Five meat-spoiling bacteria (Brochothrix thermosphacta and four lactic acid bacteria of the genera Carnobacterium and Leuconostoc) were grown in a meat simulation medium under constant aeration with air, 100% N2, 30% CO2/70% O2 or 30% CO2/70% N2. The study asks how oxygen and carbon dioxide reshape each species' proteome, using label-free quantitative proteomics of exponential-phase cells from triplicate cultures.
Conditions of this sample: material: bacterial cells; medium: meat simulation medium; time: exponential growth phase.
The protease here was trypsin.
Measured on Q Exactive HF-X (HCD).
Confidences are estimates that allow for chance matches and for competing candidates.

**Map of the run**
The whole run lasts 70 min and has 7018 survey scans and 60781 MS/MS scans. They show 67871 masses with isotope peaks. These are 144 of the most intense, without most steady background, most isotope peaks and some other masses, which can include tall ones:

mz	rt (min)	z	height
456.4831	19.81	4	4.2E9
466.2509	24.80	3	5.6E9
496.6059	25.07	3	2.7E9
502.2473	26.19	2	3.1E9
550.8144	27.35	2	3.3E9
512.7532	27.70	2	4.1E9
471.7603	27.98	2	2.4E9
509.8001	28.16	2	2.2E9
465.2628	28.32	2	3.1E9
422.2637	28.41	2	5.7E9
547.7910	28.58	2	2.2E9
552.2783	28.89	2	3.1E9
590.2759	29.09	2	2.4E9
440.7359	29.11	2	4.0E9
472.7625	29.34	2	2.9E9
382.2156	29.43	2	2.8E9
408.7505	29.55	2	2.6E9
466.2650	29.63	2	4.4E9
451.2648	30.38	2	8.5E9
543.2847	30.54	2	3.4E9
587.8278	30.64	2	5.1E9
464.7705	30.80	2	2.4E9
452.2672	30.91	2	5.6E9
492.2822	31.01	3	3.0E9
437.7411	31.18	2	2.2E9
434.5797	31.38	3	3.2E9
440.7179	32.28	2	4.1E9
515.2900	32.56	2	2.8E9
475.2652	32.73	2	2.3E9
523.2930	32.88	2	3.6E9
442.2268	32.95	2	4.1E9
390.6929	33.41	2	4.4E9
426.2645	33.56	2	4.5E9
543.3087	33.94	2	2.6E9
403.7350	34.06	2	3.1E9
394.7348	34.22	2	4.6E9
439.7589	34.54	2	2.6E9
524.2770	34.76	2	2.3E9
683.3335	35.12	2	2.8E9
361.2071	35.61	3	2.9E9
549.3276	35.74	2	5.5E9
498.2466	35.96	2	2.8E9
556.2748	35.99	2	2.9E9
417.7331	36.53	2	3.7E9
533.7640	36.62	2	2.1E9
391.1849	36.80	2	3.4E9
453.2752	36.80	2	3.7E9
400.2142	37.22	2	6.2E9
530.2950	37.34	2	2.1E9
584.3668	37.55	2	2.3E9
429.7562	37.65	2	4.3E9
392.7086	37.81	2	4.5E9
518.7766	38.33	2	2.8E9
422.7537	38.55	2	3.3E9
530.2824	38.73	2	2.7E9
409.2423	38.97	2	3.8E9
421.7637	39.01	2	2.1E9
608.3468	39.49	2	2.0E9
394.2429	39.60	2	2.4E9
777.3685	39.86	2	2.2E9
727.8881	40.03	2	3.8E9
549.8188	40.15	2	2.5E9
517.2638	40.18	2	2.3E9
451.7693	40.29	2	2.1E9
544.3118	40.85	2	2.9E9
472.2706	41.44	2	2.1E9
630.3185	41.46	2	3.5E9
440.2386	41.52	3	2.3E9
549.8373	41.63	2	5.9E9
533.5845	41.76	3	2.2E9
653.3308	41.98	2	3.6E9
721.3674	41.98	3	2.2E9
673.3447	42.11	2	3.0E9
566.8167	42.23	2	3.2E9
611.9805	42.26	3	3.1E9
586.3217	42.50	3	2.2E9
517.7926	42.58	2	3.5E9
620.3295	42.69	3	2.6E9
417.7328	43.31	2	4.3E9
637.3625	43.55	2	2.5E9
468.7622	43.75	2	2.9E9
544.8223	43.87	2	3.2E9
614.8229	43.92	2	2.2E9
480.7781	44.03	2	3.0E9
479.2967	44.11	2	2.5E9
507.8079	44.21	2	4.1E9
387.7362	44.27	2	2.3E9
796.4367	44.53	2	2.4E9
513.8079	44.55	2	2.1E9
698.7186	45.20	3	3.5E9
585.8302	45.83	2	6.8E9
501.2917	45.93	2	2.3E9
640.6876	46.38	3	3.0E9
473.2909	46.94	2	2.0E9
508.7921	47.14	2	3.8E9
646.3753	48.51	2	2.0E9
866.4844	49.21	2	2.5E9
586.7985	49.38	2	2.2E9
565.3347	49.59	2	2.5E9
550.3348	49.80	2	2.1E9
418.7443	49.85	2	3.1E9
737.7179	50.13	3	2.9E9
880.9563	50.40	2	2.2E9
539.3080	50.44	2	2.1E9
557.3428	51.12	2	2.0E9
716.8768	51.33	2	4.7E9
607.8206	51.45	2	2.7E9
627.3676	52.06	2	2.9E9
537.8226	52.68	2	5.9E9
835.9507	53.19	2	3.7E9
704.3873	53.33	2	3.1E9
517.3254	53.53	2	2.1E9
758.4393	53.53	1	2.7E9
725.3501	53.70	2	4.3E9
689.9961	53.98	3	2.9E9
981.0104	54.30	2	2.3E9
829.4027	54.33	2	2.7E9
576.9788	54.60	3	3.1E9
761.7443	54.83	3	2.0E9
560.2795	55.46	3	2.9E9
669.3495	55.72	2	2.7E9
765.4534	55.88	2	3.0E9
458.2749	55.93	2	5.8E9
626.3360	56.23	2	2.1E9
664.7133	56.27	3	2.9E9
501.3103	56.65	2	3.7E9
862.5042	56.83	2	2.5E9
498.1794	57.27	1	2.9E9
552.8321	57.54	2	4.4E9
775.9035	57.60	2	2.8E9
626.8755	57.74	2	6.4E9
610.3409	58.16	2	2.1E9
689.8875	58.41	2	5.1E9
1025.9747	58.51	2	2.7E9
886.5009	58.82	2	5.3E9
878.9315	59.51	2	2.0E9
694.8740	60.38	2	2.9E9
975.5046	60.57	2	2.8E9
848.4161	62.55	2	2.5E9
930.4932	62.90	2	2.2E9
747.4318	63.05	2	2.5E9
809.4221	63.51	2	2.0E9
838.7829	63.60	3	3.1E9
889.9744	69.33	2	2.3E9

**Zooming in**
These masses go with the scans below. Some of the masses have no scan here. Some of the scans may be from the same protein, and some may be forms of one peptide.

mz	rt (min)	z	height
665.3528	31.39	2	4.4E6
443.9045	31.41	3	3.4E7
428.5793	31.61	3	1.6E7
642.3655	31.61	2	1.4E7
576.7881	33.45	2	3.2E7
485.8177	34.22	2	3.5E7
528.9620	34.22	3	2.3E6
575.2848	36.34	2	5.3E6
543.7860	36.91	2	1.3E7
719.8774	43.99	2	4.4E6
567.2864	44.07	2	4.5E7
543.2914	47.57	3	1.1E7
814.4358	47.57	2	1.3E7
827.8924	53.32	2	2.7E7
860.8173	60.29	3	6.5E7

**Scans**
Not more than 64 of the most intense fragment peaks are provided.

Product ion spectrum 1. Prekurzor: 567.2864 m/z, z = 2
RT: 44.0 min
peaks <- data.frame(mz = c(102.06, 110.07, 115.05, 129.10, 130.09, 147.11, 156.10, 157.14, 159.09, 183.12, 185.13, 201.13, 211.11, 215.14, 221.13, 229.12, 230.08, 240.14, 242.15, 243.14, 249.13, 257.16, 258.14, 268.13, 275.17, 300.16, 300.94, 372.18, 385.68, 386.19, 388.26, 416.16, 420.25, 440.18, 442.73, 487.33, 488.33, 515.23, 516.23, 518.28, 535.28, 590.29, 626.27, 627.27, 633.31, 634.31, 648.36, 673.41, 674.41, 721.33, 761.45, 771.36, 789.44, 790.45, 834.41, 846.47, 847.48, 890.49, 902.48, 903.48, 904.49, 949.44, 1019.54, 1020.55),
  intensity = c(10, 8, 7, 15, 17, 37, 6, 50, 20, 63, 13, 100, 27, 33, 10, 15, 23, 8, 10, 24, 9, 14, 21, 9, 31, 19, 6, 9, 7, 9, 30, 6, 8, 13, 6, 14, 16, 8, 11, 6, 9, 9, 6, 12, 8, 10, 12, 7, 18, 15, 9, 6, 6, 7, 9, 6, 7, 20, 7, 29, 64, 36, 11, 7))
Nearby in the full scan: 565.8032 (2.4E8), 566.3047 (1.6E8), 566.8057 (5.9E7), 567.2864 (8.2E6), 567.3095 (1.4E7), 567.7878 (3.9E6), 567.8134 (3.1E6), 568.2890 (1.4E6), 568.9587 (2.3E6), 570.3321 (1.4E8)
Candidate peptides:
- AIDLMDEAGAK (99%)
Protein: ATP-dependent Clp protease ATP-binding subunit (KII88_06655, A0AB35FZZ1)
Peak labels: 102.06: immonium E; 129.10: y1-H2O; 130.09: y1-NH3; 147.11: y1; 157.14: a2; 185.13: b2; 201.13: y2-NH3; 257.16: y3-H2O; 258.14: y3-NH3; 275.17: y3; 300.16: b3; 590.29: y6; 721.33: y7; 834.41: y8; 949.44: y9
Likely co-fragmented peptide: IEELLDTTAK, charge 2, m/z 566.82; its peaks: 243.14: b2; 372.18: b3; 420.25: y4; 535.28: y5; 648.36: y6; 761.45: y7; 890.49: y8; 1019.54: y9

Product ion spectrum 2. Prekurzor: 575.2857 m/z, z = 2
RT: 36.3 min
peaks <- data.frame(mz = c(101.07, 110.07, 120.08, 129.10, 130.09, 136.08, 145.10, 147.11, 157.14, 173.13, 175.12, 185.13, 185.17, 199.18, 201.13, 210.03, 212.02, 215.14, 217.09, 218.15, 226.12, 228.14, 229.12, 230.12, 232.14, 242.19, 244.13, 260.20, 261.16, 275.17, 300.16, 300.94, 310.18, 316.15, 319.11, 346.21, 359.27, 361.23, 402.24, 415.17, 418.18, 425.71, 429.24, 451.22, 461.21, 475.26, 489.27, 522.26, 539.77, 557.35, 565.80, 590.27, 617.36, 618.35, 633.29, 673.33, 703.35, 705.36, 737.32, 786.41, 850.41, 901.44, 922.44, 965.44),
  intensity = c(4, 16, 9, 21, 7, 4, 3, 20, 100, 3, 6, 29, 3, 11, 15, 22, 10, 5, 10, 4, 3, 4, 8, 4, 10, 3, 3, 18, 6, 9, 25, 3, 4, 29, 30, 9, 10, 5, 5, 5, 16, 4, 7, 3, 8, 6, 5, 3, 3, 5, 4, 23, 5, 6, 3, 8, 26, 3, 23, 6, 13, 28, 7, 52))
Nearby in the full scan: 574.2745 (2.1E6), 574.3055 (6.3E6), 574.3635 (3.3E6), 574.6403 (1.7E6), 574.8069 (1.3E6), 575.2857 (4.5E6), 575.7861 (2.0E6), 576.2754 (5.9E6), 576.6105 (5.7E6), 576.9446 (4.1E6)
Compared with scan 1, this peptide measures about 16.00 Da heavier. Recurring here: scan 1's b2, b3, y1 and y3. Moved by the same mass: scan 1's y7 to 737.32, y8 to 850.41, y9 to 965.44.
Candidate peptides:
- AIDLM(+15.99)DEAGAK (99%)
Protein: ATP-dependent Clp protease ATP-binding subunit (KII88_06655, A0AB35FZZ1)
Peak labels: 129.10: y1-H2O; 130.09: y1-NH3; 147.11: y1; 157.14: a2; 185.13: b2; 201.13: y2-NH3; 218.15: y2; 229.12: internal ID; 275.17: y3; 300.16: b3; 346.21: y4; 425.71: y8^2; 475.26: y5; 539.77: y10^2; 673.33: y7-CH4SO; 737.32: y7; 786.41: y8-CH4SO; 850.41: y8; 901.44: y9-CH4SO; 965.44: y9

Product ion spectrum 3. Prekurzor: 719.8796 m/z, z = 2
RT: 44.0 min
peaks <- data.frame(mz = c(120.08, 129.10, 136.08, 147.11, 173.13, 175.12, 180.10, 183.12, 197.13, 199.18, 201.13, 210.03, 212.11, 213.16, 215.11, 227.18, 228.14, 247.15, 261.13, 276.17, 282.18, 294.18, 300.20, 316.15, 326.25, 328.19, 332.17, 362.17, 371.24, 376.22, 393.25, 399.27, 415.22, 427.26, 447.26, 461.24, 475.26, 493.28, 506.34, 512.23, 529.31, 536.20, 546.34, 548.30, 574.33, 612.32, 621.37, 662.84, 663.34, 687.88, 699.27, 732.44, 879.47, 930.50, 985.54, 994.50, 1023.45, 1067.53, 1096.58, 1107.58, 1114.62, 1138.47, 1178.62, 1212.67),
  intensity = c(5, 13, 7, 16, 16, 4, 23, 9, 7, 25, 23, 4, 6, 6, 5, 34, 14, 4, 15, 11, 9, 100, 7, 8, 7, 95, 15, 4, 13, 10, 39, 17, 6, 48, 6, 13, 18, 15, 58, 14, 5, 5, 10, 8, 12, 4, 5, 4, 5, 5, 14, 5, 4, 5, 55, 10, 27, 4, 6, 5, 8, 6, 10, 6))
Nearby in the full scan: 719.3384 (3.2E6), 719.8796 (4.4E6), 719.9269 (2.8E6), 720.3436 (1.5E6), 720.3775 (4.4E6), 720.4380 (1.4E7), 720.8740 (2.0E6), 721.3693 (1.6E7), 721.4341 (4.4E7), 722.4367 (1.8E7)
Candidate peptides:
- LM(+15.99)ALDM(+15.99)GSLVAGTK (90%)
Protein: ATP-dependent Clp protease ATP-binding subunit (KII88_06655, A0AB35FZZ1)
Peak labels: 129.10: y1-H2O; 147.11: y1; 197.13: b2-CH4SO; 261.13: b2; 332.17: b3; 376.22: y4; 687.88: parent-CH4SO^2; 732.44: y8; 879.47: y9; 930.50: y10-CH4SO; 994.50: y10; 1107.58: y11; 1114.62: y12-CH4SO; 1178.62: y12
Likely co-fragmented peptide: LIVQPALQEAGTAK, charge 2, m/z 719.93; its peaks: 227.18: b2; 326.25: b3; 447.26: y5; 985.54: y10; 1212.67: y12

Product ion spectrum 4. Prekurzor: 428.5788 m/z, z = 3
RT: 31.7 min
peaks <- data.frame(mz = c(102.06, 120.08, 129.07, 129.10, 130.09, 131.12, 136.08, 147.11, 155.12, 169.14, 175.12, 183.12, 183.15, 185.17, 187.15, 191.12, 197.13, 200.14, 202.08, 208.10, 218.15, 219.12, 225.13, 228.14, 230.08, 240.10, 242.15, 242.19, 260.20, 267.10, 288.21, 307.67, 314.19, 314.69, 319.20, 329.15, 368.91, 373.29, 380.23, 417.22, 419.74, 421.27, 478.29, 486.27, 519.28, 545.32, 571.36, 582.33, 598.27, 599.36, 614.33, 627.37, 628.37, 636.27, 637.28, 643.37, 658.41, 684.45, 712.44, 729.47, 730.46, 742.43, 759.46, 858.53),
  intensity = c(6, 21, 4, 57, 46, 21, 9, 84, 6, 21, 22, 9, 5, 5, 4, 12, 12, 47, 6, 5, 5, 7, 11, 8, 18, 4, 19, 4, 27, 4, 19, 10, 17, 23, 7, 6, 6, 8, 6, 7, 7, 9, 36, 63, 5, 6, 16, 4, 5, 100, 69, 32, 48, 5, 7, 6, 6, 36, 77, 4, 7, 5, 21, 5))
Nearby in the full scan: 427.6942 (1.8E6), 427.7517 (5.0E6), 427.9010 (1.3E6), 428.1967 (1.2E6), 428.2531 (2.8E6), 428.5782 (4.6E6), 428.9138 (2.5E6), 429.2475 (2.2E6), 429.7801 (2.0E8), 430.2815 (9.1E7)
Candidate peptides:
- NDVPVTLQNKR (90%)
Protein: ATP-dependent Clp protease ATP-binding subunit (KII88_06655, A0AB35FZZ1)
Peak labels: 175.12: y1; 202.08: a2; 230.08: b2; 319.20: y8^3; 329.15: b3; 380.23: y6^2; 478.29: y8^2; 545.32: y4; 658.41: y5; 742.43: y6-NH3; 759.46: y6; 858.53: y7

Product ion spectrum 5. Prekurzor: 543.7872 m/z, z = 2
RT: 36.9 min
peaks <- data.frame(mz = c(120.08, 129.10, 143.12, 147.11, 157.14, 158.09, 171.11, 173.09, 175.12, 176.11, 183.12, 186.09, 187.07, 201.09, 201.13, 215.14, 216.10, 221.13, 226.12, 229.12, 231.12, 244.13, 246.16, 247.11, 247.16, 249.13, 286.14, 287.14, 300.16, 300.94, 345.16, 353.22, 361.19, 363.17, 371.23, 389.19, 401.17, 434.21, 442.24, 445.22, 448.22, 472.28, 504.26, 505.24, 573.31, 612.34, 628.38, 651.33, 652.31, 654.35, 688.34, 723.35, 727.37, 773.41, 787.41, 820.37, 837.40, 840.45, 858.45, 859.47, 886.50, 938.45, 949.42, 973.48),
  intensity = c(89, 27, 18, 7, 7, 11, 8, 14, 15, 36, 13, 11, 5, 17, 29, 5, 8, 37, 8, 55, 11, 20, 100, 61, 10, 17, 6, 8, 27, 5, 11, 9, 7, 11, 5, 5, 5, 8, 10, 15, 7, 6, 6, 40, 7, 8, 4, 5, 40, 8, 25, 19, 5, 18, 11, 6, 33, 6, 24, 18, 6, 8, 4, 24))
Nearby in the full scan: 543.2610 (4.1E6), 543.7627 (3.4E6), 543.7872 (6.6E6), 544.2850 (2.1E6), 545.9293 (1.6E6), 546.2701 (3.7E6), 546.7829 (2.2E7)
Candidate peptides:
- IDAVDKPTPM (99%)
Protein: ATP-dependent Clp protease ATP-binding subunit (KII88_06655, A0AB35FZZ1)
Peak labels: 201.13: a2; 229.12: b2; 247.11: y2; 286.14: internal DAV; 300.16: b3; 401.17: internal DAVD; 442.24: internal DKPT; 445.22: y4; 573.31: y5; 688.34: y6; 787.41: y7; 840.45: b8; 858.45: y8; 973.48: y9

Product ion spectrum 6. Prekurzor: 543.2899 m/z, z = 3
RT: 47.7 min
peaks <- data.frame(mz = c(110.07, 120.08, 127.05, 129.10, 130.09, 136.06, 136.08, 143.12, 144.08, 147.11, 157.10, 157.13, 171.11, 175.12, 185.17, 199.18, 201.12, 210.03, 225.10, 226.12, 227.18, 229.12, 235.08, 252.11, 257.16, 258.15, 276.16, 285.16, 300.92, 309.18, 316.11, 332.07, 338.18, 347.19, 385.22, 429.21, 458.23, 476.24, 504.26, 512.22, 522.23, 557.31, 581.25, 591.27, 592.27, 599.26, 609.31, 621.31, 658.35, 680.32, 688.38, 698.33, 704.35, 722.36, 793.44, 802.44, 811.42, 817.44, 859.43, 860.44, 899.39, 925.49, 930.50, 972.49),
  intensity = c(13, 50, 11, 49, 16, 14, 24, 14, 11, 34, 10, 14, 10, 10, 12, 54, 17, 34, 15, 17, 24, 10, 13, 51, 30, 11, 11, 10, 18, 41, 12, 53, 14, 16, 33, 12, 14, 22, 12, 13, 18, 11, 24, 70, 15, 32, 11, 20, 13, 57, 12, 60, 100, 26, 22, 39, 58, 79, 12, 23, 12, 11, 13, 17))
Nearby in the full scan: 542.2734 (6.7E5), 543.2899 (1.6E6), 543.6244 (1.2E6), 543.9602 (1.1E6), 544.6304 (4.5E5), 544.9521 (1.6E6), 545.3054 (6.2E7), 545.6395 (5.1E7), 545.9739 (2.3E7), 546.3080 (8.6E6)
Candidate peptides:
- NHPYSVILLDEAEK (99%)
Protein: ATP-dependent Clp protease ATP-binding subunit (KII88_06655, A0AB35FZZ1)
Peak labels: 110.07: immonium H; 129.10: y1-H2O; 130.09: y1-NH3; 136.08: immonium Y; 147.11: y1; 199.18: internal IL-CO; 201.12: internal LD-CO; 227.18: internal IL; 229.12: internal LD; 235.08: b2-NH3; 252.11: b2; 258.15: y2-H2O; 276.16: y2; 347.19: y3; 429.21: internal LDEA; 458.23: y4-H2O; 476.24: y4; 512.22: b4; 581.25: b5-H2O; 591.27: y5; 599.26: b5; 680.32: b6-H2O; 698.33: b6; 704.35: y6; 811.42: b7; 817.44: y7

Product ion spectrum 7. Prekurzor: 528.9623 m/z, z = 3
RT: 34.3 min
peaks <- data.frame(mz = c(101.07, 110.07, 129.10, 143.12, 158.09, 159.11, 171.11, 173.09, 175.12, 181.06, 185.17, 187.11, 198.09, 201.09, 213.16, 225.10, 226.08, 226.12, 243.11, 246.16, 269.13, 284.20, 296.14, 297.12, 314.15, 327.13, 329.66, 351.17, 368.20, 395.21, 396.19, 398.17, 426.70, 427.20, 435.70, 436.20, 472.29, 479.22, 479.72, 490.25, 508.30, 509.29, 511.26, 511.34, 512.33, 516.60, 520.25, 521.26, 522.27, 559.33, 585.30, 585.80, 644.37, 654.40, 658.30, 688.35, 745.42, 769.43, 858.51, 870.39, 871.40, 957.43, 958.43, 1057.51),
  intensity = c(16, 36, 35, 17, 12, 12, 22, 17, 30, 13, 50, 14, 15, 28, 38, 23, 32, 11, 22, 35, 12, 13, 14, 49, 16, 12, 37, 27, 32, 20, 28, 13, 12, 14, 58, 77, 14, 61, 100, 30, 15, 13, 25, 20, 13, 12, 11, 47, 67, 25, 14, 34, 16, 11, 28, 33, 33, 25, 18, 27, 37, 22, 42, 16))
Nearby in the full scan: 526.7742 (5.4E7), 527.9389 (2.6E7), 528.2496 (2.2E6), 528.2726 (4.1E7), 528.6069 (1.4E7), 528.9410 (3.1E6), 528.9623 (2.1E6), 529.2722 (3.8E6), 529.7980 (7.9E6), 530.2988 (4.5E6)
Candidate peptides:
- VRIDAVDKPTPMSR (90%)
Protein: ATP-dependent Clp protease ATP-binding subunit (KII88_06655, A0AB35FZZ1)
Peak labels: 158.09: y1-NH3; 175.12: y1; 490.25: y4; 654.40: b6; 688.35: y6; 769.43: b7

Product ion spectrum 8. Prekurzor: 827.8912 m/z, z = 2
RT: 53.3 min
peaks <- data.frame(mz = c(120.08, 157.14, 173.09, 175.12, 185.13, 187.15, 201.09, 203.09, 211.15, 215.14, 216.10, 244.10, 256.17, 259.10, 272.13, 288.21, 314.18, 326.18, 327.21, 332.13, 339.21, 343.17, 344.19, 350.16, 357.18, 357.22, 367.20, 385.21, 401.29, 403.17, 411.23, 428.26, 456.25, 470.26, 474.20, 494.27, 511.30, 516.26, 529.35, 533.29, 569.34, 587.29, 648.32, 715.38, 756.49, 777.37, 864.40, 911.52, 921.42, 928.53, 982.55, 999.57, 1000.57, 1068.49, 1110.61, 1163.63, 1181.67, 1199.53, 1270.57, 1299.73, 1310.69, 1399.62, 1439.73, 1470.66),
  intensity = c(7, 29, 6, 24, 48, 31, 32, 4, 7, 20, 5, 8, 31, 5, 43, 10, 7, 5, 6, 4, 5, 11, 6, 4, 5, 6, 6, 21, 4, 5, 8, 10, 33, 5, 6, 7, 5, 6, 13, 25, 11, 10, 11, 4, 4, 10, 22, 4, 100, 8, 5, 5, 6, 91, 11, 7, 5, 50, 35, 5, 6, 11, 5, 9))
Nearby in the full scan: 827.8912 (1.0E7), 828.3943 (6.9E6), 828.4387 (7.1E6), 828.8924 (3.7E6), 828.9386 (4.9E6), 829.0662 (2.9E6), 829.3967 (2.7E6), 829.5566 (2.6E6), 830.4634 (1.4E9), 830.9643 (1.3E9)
Candidate peptides:
- ALAEAMFGSEDNMIR (99%)
Protein: ATP-dependent Clp protease ATP-binding subunit (KII88_06655, A0AB35FZZ1)
Peak labels: 120.08: immonium F; 157.14: a2; 173.09: internal AE-CO; 175.12: y1; 185.13: b2; 201.09: internal AE; 203.09: internal AM; 256.17: b3; 272.13: internal AEA; 288.21: y2; 314.18: internal LAE; 332.13: internal EAM; 350.16: internal AMF; 357.22: a4; 367.20: b4-H2O; 385.21: b4; 403.17: internal AEAM; 428.26: a5; 456.25: b5; 474.20: internal DNMI; 533.29: y4; 587.29: b6; 648.32: y5; 777.37: y6; 864.40: y7; 921.42: y8; 1068.49: y9; 1199.53: y10; 1270.57: y11; 1399.62: y12; 1470.66: y13

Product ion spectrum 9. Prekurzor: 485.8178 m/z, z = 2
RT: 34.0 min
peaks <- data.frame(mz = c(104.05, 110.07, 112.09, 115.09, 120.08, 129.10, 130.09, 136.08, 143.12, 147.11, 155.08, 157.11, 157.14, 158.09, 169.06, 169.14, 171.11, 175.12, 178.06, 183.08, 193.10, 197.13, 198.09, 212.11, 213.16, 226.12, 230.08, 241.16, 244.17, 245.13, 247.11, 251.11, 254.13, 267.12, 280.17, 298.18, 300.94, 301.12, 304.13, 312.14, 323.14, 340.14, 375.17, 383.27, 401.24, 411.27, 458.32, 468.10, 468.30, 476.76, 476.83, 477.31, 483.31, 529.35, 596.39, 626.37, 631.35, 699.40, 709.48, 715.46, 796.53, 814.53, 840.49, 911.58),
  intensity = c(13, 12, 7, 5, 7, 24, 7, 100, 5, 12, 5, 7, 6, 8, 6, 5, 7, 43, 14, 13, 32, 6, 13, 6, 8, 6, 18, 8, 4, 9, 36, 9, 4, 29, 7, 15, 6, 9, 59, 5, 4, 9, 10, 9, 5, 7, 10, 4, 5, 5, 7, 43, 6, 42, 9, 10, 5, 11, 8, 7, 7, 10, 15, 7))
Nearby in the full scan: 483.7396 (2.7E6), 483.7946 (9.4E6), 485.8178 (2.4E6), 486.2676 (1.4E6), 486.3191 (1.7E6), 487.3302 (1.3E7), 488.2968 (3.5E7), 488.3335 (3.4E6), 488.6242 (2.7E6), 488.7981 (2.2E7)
Candidate peptides:
- RVVQILSR (90%)
Protein: ATP-dependent Clp protease ATP-binding subunit (KII88_06655, A0AB35FZZ1)
Peak labels: 112.09: immonium R-NH3; 157.11: y1-H2O; 158.09: y1-NH3; 175.12: y1; 245.13: y2-NH3; 477.31: parent-NH3^2; 483.31: b4; 596.39: b5; 709.48: b6; 715.46: y6; 796.53: b7; 814.53: y7

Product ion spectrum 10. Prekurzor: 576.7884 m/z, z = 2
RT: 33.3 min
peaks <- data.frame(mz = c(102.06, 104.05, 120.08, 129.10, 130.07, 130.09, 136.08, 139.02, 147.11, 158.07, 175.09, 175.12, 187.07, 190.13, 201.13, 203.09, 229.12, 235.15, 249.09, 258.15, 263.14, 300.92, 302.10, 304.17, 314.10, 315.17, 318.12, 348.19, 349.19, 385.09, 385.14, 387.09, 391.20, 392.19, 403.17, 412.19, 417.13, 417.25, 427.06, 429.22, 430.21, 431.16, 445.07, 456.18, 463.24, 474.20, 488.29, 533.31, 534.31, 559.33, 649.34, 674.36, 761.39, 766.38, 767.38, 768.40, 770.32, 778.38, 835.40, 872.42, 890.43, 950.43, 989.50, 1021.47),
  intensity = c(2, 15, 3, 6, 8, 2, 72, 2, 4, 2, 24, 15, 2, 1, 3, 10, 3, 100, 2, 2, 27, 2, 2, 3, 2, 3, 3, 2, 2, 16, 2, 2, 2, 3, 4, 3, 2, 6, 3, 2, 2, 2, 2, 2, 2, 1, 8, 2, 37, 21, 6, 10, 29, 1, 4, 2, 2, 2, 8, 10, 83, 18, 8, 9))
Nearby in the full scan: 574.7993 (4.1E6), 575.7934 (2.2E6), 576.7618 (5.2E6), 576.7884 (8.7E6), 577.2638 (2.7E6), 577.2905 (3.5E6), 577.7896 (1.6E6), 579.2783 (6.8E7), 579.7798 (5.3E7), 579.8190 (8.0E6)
Candidate peptides:
- YVESDAALER (99%)
Protein: ATP-dependent Clp protease ATP-binding subunit (KII88_06655, A0AB35FZZ1)
Peak labels: 102.06: immonium E; 136.08: immonium Y; 175.12: y1; 187.07: internal DA; 201.13: internal VE-CO; 229.12: internal VE; 235.15: a2; 263.14: b2; 304.17: y2; 392.19: b3; 417.25: y3; 488.29: y4; 559.33: y5; 674.36: y6; 761.39: y7; 872.42: y8-H2O; 890.43: y8; 989.50: y9

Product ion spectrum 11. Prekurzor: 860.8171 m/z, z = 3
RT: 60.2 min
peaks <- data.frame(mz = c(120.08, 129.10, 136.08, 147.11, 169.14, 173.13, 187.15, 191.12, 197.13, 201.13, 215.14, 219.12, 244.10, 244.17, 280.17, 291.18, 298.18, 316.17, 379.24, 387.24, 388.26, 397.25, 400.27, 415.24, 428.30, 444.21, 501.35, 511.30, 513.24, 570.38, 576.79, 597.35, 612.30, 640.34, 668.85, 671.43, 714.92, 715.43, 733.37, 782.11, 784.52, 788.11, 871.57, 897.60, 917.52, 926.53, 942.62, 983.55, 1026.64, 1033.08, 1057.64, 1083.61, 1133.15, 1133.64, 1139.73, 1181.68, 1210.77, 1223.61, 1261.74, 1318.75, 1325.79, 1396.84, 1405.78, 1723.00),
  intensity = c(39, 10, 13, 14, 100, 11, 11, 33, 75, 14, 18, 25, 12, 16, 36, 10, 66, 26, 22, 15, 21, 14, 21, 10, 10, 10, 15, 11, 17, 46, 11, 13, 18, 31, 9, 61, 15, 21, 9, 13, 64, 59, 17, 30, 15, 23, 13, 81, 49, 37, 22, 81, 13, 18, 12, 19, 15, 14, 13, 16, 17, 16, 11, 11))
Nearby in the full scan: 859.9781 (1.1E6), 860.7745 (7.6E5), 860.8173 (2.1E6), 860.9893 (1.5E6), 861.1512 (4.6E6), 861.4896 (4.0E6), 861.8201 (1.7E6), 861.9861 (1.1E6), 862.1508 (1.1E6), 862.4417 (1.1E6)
Candidate peptides:
- FAPVTVNEPTQADAIEILTGIRPK (99%)
Protein: ATP-dependent Clp protease ATP-binding subunit (KII88_06655, A0AB35FZZ1)
Peak labels: 120.08: immonium F; 129.10: y1-H2O; 147.11: y1; 169.14: internal PV-CO; 173.13: internal VT-CO; 191.12: a2; 197.13: internal PV; 201.13: internal VT; 219.12: b2; 244.10: internal NE; 244.17: y2; 280.17: internal PVT-H2O; 298.18: internal PVT; 316.17: b3; 387.24: a4; 397.25: internal PVTV; 400.27: y3; 415.24: b4; 444.21: internal TVNE; 511.30: internal PVTVN; 513.24: internal PTQAD; 570.38: y5; 597.35: b6-H2O; 640.34: internal PVTVNE; 671.43: y6; 784.52: y7; 788.11: y22^3; 897.60: y8; 917.52: y17-H2O^2; 926.53: y17^2; 983.55: y18^2; 1026.64: y9; 1033.08: y19^2; 1083.61: y20^2; 1133.15: y21^2; 1139.73: y10; 1210.77: y11; 1325.79: y12; 1396.84: y13; 1723.00: y16
Likely co-fragmented peptide: ITTSGGFDASGLIIGAIK, charge 2, m/z 860.99; its peaks: 215.14: b2; 388.26: y4; 501.35: y5; 871.57: y9; 942.62: y10; 1057.64: y11; 1261.74: y13; 1318.75: y14; 1405.78: y15

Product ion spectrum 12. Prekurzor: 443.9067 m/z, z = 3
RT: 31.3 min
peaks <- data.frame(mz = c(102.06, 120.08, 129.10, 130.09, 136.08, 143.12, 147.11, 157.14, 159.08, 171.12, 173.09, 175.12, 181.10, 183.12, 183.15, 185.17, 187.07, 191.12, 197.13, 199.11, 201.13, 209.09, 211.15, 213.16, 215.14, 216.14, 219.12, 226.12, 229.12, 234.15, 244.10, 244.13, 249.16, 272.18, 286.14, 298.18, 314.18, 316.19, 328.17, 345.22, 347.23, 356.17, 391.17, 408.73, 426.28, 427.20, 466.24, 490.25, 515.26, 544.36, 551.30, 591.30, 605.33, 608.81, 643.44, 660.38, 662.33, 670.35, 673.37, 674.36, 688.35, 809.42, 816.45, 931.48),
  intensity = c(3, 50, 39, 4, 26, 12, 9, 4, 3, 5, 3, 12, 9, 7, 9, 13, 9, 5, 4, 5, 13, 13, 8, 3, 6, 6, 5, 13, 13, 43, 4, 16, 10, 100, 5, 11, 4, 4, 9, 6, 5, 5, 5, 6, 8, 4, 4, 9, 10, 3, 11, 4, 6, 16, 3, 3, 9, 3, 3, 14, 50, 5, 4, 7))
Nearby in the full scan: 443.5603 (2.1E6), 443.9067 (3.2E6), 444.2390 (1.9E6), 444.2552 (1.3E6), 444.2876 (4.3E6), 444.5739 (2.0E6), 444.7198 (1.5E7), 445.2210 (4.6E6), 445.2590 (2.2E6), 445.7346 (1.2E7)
Compared with scan 5, the neutral mass is about 243.14 Da heavier. Shared peaks include that scan's b2. Moved by the same mass: that scan's y2 to 490.25 (y4 here), y4 to 688.35 (y6 here), y5 to 816.45 (y7 here), y6 to 931.48 (y8 here).
Candidate peptides:
- IDAVDKPTPMSR (99%)
Protein: ATP-dependent Clp protease ATP-binding subunit (KII88_06655, A0AB35FZZ1)
Peak labels: 175.12: y1; 201.13: a2; 229.12: b2; 286.14: internal DAV; 408.73: y7^2; 427.20: internal PTPM; 466.24: y8^2; 490.25: y4; 551.30: y10^2; 591.30: y5; 608.81: y11^2; 670.35: y6-H2O; 688.35: y6; 816.45: y7; 931.48: y8

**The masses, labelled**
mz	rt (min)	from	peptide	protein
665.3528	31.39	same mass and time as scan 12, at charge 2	IDAVDKPTPMSR	ATP-dependent Clp protease ATP-binding subunit (A0AB35FZZ1)
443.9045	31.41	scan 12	IDAVDKPTPMSR	ATP-dependent Clp protease ATP-binding subunit (A0AB35FZZ1)
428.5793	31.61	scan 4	NDVPVTLQNKR	ATP-dependent Clp protease ATP-binding subunit (A0AB35FZZ1)
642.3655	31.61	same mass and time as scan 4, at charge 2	NDVPVTLQNKR	ATP-dependent Clp protease ATP-binding subunit (A0AB35FZZ1)
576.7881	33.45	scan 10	YVESDAALER	ATP-dependent Clp protease ATP-binding subunit (A0AB35FZZ1)
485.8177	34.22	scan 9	RVVQILSR	ATP-dependent Clp protease ATP-binding subunit (A0AB35FZZ1)
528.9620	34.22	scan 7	VRIDAVDKPTPMSR	ATP-dependent Clp protease ATP-binding subunit (A0AB35FZZ1)
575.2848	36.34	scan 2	AIDLM(+15.99)DEAGAK	ATP-dependent Clp protease ATP-binding subunit (A0AB35FZZ1)
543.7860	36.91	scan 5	IDAVDKPTPM	ATP-dependent Clp protease ATP-binding subunit (A0AB35FZZ1)
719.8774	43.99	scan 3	LM(+15.99)ALDM(+15.99)GSLVAGTK	ATP-dependent Clp protease ATP-binding subunit (A0AB35FZZ1)
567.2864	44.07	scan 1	AIDLMDEAGAK	ATP-dependent Clp protease ATP-binding subunit (A0AB35FZZ1)
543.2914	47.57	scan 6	NHPYSVILLDEAEK	ATP-dependent Clp protease ATP-binding subunit (A0AB35FZZ1)
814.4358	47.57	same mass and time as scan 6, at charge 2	NHPYSVILLDEAEK	ATP-dependent Clp protease ATP-binding subunit (A0AB35FZZ1)
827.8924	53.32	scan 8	ALAEAMFGSEDNMIR	ATP-dependent Clp protease ATP-binding subunit (A0AB35FZZ1)
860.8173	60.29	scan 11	FAPVTVNEPTQADAIEILTGIRPK	ATP-dependent Clp protease ATP-binding subunit (A0AB35FZZ1)

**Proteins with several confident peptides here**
- Scans 1, 2, 3, 4, 5, 6, 7, 8, 9, 10, 11 and 12: 11 peptides of ATP-dependent Clp protease ATP-binding subunit (KII88_06655, A0AB35FZZ1). These scans cover residues 196-203, 233-257, 328-337, 339-362, 396-420, 566-580 and 617-630 of its 824 residues.